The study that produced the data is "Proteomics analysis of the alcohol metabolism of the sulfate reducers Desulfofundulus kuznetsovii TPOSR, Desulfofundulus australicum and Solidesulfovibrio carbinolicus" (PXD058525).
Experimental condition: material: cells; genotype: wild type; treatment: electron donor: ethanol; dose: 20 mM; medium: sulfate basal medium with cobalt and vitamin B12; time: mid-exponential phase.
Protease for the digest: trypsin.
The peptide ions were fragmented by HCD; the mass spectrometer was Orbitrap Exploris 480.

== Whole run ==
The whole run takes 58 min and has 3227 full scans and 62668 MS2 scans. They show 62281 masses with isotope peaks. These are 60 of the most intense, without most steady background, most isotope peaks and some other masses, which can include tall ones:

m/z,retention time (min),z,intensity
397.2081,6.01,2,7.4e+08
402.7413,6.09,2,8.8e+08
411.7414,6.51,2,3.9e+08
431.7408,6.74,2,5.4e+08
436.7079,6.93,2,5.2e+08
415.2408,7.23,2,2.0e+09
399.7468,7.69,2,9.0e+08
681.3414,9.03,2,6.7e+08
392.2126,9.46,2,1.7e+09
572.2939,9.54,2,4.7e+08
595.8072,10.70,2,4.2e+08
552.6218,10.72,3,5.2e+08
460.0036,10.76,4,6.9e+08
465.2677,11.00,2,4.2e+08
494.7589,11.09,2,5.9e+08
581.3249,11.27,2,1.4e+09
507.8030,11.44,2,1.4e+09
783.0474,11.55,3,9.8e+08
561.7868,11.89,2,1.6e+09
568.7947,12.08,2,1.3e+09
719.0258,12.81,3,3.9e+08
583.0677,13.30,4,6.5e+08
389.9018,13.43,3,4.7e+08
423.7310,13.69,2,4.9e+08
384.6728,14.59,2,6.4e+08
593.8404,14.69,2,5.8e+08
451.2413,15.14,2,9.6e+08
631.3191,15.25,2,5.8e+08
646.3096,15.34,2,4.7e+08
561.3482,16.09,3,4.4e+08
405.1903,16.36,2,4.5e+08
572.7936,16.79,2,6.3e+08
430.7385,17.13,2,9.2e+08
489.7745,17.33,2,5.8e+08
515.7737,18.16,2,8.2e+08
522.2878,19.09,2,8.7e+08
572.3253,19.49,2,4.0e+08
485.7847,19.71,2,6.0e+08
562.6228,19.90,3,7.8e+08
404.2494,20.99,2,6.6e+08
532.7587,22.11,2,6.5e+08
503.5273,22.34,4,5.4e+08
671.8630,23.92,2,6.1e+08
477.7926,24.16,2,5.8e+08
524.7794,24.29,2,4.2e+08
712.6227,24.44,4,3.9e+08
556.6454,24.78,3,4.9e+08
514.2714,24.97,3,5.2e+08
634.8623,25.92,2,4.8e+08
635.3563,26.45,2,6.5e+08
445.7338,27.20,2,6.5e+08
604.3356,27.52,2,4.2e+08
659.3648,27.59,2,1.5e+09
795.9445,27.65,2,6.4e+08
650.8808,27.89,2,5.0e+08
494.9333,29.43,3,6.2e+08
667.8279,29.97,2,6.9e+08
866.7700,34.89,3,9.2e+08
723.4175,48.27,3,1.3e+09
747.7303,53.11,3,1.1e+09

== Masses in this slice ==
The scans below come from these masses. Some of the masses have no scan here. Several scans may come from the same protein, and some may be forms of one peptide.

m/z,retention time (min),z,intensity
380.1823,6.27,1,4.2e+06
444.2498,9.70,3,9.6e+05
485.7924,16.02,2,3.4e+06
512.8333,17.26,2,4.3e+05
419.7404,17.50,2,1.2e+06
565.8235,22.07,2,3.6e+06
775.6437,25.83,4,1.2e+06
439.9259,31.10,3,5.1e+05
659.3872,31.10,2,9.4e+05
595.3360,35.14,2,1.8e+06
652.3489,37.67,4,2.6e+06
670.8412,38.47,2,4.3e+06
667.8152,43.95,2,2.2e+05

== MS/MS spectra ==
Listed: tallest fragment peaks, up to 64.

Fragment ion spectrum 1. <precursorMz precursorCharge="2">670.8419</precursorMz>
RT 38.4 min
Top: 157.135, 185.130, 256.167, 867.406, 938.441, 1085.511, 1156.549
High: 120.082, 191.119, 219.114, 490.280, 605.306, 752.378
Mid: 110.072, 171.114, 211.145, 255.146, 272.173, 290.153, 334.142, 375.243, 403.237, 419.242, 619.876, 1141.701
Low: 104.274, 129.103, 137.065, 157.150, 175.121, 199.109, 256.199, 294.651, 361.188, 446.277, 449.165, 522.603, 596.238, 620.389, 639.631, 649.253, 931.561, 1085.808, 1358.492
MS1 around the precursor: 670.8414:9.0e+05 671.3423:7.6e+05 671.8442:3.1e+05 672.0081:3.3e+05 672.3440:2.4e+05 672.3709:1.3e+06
Interpretation: ALAFADFDAFPR
Est. probability: 99%
Protein: 2,3-bisphosphoglycerate-independent phosphoglycerate mutase (gpmI, A0A4P6HKY4, Solidesulfovibrio carbinolicus)
Peak assignments:
120.082: F immonium
157.135: a_2
175.121: y_1
185.130: b_2
191.119: internal-AF-CO
219.114: internal-AF
255.146: y_2-NH3
256.167: b_3
272.173: y_2
290.153: internal-AFA
334.142: internal-FAD
375.243: a_4
403.237: b_4
419.242: y_3
490.280: y_4
605.306: y_5
752.378: y_6
867.406: y_7
938.441: y_8
1085.511: y_9
1156.549: y_10

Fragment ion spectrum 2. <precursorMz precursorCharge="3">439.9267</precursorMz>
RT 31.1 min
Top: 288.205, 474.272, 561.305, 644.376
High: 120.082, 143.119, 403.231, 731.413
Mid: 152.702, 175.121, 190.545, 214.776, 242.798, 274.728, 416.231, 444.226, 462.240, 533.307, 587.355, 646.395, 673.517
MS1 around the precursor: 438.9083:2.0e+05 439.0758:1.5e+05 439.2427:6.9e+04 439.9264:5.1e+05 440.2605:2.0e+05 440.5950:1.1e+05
Interpretation: KFADVLGIADIR
Est. probability: 99%
Protein: Sensor histidine kinase (C3Y92_04185, A0A4P6HH90, Solidesulfovibrio carbinolicus)
Peak assignments:
120.082: F immonium
175.121: y_1
288.205: y_2
403.231: y_3
444.226: b_4-H2O
462.240: b_4
474.272: y_4
561.305: b_5
587.355: y_5
644.376: y_6
731.413: b_7

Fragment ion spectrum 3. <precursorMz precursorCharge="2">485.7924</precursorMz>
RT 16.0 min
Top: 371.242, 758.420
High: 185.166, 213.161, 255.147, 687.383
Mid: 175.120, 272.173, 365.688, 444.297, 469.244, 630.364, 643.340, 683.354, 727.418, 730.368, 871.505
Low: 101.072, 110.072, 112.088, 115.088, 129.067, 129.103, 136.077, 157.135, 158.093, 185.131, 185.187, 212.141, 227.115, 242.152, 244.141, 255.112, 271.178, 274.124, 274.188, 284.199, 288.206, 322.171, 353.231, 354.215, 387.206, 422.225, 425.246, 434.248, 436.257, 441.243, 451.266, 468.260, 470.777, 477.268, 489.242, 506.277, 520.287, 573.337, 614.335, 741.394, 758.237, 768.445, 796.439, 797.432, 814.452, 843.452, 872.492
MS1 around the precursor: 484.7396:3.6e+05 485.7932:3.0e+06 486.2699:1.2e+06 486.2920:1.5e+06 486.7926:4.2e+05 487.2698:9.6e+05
Interpretation: VLAGGEGVIR
Est. probability: 99%
Protein: 2,3-bisphosphoglycerate-independent phosphoglycerate mutase (gpmI, A0A4P6HKY4, Solidesulfovibrio carbinolicus)
Peak assignments:
101.072: internal-AG-CO
112.088: R-NH3 immonium
129.067: internal-AG
157.135: internal-LA-CO
158.093: y_1-NH3
175.120: y_1
185.131: internal-LA
185.166: a_2
213.161: b_2
242.152: internal-LAG
271.178: y_2-NH3
284.199: b_3
288.206: y_2
436.257: y_9²⁺
444.297: y_4
573.337: y_5
630.364: y_6
687.383: y_7
741.394: y_8-NH3
758.420: y_8
871.505: y_9

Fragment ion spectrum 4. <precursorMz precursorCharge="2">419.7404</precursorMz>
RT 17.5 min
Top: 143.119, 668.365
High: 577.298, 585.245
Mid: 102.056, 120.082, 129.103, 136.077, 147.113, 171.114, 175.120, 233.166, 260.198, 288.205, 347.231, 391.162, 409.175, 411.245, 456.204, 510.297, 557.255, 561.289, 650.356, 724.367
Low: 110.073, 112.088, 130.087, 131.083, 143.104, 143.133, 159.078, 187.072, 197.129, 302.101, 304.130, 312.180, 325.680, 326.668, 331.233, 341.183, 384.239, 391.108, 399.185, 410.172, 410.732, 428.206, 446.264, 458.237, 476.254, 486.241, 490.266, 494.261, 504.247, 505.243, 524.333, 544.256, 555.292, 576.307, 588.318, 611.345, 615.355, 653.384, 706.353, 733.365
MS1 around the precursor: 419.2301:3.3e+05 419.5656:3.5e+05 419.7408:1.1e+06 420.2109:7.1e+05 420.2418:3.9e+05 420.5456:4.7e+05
Interpretation: GLGTYSIK
Est. probability: 99%
Protein: Sensor histidine kinase (C3Y92_04185, A0A4P6HH90, Solidesulfovibrio carbinolicus)
Peak assignments:
129.103: y_1-H2O
130.087: y_1-NH3
131.083: internal-GT-CO
136.077: Y immonium
143.119: a_2
147.113: y_1
159.078: internal-GT
171.114: b_2
260.198: y_2
325.680: y_6-H2O²⁺
347.231: y_3
409.175: internal-GTYS
410.732: precursor-H2O²⁺
510.297: y_4
611.345: y_5
650.356: y_6-H2O
668.365: y_6

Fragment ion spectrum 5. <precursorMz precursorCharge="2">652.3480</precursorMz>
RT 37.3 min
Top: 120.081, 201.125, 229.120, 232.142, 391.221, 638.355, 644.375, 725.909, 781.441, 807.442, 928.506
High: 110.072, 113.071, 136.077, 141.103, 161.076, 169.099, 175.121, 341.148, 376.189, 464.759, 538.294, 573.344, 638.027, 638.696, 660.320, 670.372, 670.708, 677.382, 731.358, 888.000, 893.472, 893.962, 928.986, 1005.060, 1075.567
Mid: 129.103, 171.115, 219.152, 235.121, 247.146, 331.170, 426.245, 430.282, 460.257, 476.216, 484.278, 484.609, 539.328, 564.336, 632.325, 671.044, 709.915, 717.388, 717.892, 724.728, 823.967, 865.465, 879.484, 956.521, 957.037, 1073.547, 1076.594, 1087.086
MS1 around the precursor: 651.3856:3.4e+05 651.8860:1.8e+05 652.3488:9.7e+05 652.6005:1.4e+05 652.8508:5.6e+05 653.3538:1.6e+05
Interpretation: DIFFHALLDGR
Est. probability: 99%
Protein: 2,3-bisphosphoglycerate-independent phosphoglycerate mutase (gpmI, A0A4P6HKY4, Solidesulfovibrio carbinolicus)
Peak assignments:
110.072: H immonium
120.081: F immonium
175.121: y_1
201.125: a_2
229.120: b_2
232.142: y_2
376.189: b_3
391.221: y_7²⁺
460.257: y_4
464.759: y_8²⁺
538.294: y_9²⁺
573.344: y_5
632.325: a_5
644.375: y_6
660.320: b_5
731.358: b_6
781.441: y_7
928.506: y_8
1075.567: y_9

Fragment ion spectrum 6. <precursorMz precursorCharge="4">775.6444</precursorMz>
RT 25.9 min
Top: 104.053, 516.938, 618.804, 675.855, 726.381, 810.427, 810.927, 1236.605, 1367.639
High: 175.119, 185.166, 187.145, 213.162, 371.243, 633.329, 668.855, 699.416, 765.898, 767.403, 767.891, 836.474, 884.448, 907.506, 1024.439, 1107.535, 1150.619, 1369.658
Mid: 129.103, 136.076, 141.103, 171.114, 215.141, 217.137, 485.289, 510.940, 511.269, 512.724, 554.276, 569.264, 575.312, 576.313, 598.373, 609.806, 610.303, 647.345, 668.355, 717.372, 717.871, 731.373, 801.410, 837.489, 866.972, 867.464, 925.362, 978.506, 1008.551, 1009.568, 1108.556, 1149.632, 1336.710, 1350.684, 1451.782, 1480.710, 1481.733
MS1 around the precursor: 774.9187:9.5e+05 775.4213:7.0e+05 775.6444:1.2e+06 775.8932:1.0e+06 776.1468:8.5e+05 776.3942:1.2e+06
Interpretation: VLVTADHGNAEEMIAPTGGPMTAHTLNPVR
Est. probability: 99%
Protein: 2,3-bisphosphoglycerate-independent phosphoglycerate mutase (gpmI, A0A4P6HKY4, Solidesulfovibrio carbinolicus)
Peak assignments:
104.053: M immonium
175.119: y_1
185.166: a_2
187.145: internal-TL-CO
213.162: b_2
215.141: internal-TL
371.243: y_3
485.289: y_4
516.938: y_15³⁺
554.276: b_11²⁺
598.373: y_5
609.806: b_12-H2O²⁺
610.303: b_12-H2O²⁺ isotope
618.804: b_12²⁺
647.345: y_12²⁺
675.855: y_13²⁺
699.416: y_6
717.372: y_14-H2O²⁺
717.871: y_14-NH3²⁺
726.381: y_14²⁺
765.898: y_15-H2O²⁺
801.410: y_16-H2O²⁺
810.427: y_16²⁺
810.927: y_16²⁺ isotope
836.474: y_7
866.972: y_17²⁺
907.506: y_8
978.506: b_10
1008.551: y_9
1107.535: b_11
1236.605: b_12
1350.684: y_13
1367.639: b_13
1480.710: b_14

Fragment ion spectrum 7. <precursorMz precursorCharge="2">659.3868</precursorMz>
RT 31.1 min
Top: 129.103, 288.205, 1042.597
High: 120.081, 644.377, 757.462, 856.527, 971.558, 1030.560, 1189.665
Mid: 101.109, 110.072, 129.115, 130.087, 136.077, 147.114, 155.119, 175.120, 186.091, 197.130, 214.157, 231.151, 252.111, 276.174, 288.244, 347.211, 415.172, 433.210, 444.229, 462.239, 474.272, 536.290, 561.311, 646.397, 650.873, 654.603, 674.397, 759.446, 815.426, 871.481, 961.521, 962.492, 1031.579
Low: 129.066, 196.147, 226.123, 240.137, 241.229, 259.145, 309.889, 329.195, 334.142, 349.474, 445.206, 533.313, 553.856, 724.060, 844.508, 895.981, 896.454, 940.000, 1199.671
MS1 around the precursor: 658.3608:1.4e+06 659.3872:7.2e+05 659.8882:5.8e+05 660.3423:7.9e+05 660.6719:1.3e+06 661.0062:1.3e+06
The same neutral mass as scan 2, in a different charge state and at about the same time. The peaks in common include scan 2's b_4, b_5, y_1, y_2, y_4 and y_6.
Interpretation: KFADVLGIADIR
Est. probability: 99%
Protein: Sensor histidine kinase (C3Y92_04185, A0A4P6HH90, Solidesulfovibrio carbinolicus)
Peak assignments:
101.109: a_1
120.081: F immonium
129.115: R immonium
175.120: y_1
259.145: b_2-NH3
276.174: b_2
288.205: y_2
329.195: b_3-H2O
334.142: internal-FAD
347.211: b_3
433.210: internal-FADV
444.229: b_4-H2O
445.206: b_4-NH3
462.239: b_4
474.272: y_4
533.313: a_5
561.311: b_5
644.377: y_6
646.397: a_6
650.873: precursor-NH3²⁺
674.397: b_6
757.462: y_7
844.508: b_8
856.527: y_8
971.558: y_9
1030.560: b_10
1042.597: y_10
1189.665: y_11

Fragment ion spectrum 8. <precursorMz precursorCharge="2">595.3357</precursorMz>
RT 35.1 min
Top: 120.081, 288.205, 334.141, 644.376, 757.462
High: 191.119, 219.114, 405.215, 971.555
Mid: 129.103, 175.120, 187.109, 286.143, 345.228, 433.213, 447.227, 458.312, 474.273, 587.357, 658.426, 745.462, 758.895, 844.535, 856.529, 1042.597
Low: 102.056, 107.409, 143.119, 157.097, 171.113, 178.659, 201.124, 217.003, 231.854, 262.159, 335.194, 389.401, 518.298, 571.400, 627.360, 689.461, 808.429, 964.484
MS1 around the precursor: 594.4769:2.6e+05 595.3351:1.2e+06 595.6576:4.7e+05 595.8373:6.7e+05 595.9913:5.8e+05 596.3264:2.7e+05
Against scan 2, the neutral mass is about 128.10 Da lighter. Shared peaks include scan 2's y_1, y_2, y_4, y_5 and y_6. Moved by the same mass: scan 2's b_4 to 334.141 (b_3 here), b_5 to 433.213 (b_4 here).
Interpretation: FADVLGIADIR
Est. probability: 99%
Protein: Sensor histidine kinase (C3Y92_04185, A0A4P6HH90, Solidesulfovibrio carbinolicus)
Peak assignments:
120.081: F immonium
143.119: internal-LG-CO
171.113: internal-LG
175.120: y_1
191.119: a_2
219.114: b_2
286.143: internal-ADV
288.205: y_2
334.141: b_3
405.215: a_4
433.213: b_4
474.273: y_4
587.357: y_5
644.376: y_6
757.462: y_7
856.529: y_8
971.555: y_9
1042.597: y_10

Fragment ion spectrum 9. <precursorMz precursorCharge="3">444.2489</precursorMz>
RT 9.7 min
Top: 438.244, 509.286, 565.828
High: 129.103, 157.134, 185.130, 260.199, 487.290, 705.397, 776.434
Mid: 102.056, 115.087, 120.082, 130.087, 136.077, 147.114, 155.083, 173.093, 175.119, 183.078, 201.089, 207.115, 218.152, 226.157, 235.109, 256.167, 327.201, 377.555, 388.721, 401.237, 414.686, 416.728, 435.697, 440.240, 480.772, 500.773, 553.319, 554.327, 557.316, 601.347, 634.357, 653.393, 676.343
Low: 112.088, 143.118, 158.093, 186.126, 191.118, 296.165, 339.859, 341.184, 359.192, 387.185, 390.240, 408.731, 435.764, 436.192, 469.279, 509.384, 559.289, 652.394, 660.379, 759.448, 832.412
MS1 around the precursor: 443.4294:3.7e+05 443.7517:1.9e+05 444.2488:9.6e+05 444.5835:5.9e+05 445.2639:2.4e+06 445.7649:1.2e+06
Interpretation: EALGKRPGEAFR
Est. probability: 99%
Protein: Sensor histidine kinase (C3Y92_04185, A0A4P6HH90, Solidesulfovibrio carbinolicus)
Peak assignments:
102.056: a_1
112.088: R-NH3 immonium
120.082: F immonium
158.093: y_1-NH3
173.093: a_2
175.119: y_1
183.078: b_2-H2O
201.089: b_2
296.165: b_3-H2O
339.859: y_9³⁺
377.555: y_10³⁺
416.728: y_7²⁺
438.244: precursor-H2O³⁺
480.772: y_8²⁺
500.773: y_9-NH3²⁺
509.286: y_9²⁺
557.316: y_10-NH3²⁺
565.828: y_10²⁺
601.347: y_11²⁺
676.343: y_6

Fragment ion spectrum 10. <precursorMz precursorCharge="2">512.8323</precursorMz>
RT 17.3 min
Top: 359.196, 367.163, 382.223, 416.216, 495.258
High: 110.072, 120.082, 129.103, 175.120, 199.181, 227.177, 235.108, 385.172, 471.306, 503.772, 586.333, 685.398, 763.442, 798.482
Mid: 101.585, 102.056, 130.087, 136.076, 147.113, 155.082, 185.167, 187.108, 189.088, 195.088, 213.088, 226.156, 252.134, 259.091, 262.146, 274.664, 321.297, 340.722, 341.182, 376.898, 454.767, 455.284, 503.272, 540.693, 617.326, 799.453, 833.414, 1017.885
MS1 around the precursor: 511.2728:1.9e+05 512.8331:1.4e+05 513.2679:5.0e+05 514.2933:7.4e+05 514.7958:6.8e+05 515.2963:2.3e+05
Interpretation: LILVDPARK
Est. probability: 95%
Protein: 2,3-bisphosphoglycerate-independent phosphoglycerate mutase (gpmI, A0A4P6HKY4, Solidesulfovibrio carbinolicus)
Peak assignments:
129.103: y_1-H2O
130.087: y_1-NH3
147.113: y_1
199.181: a_2
227.177: b_2
471.306: y_4
586.333: y_5
685.398: y_6
798.482: y_7

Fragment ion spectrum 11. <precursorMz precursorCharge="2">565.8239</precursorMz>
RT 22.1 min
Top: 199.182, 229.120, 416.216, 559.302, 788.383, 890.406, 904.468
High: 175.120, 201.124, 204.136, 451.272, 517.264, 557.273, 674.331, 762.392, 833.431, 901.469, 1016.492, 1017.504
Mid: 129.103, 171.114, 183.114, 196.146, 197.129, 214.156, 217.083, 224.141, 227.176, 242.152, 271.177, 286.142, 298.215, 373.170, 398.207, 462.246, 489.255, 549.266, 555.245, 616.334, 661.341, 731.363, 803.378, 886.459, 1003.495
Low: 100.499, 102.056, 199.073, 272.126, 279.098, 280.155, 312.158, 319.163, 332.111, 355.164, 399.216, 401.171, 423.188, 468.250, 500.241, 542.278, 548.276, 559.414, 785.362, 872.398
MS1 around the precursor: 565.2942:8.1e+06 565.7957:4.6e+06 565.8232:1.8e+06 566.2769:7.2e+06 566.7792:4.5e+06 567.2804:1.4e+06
Interpretation: IIAATTAAGWR
Est. probability: 99%
Protein: 2,3-bisphosphoglycerate-independent phosphoglycerate mutase (gpmI, A0A4P6HKY4, Solidesulfovibrio carbinolicus)
Peak assignments:
175.120: y_1
199.182: a_2
227.176: b_2
298.215: b_3
489.255: y_4
661.341: y_6
762.392: y_7
833.431: y_8
886.459: y_9-H2O
904.468: y_9
Further peaks fit a co-eluting peptide: IDIGDVTPDGK, 2+, precursor 565.29. Ions: y_2 204.136, b_2 229.120, y_3 319.163, y_4 416.216, y_5 517.264, y_6 616.334, y_7 731.363, y_8 788.383, y_9 901.469, y_10 1016.492

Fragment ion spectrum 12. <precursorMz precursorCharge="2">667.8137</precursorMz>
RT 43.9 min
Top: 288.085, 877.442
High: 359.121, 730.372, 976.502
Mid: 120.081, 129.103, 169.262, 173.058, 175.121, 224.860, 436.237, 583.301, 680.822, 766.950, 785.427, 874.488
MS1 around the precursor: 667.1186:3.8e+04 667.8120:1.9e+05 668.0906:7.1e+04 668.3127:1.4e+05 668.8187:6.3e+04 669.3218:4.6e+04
Interpretation: DGDAVFFFNFR
Est. probability: 99%
Protein: 2,3-bisphosphoglycerate-independent phosphoglycerate mutase (gpmI, A0A4P6HKY4, Solidesulfovibrio carbinolicus)
Peak assignments:
120.081: F immonium
173.058: b_2
175.121: y_1
288.085: b_3
359.121: b_4
436.237: y_3
583.301: y_4
730.372: y_5
877.442: y_6
976.502: y_7

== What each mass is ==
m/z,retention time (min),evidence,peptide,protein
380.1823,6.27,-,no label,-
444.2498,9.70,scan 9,EALGKRPGEAFR,Sensor histidine kinase (A0A4P6HH90)
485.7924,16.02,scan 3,VLAGGEGVIR,gpmI
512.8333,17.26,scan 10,LILVDPARK,gpmI
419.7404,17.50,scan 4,GLGTYSIK,Sensor histidine kinase (A0A4P6HH90)
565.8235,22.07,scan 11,IIAATTAAGWR,gpmI
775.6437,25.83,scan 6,VLVTADHGNAEEMIAPTGGPMTAHTLNPVR,gpmI
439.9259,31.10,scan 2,KFADVLGIADIR,Sensor histidine kinase (A0A4P6HH90)
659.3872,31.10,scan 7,KFADVLGIADIR,Sensor histidine kinase (A0A4P6HH90)
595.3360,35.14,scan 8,FADVLGIADIR,Sensor histidine kinase (A0A4P6HH90)
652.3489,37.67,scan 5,DIFFHALLDGR,gpmI
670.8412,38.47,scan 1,ALAFADFDAFPR,gpmI
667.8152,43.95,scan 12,DGDAVFFFNFR,gpmI

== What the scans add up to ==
- Scans 1, 3, 5, 6, 10, 11 and 12: 7 peptides of 2,3-bisphosphoglycerate-independent phosphoglycerate mutase (gpmI, A0A4P6HKY4, Solidesulfovibrio carbinolicus). These scans cover residues 143-153, 237-257, 267-278 and 423-472 of its 511 residues.
- Scans 2, 4, 7, 8 and 9: 4 peptides of Sensor histidine kinase (C3Y92_04185, A0A4P6HH90, Solidesulfovibrio carbinolicus). These scans cover residues 59-82 and 341-348 of its 384 residues.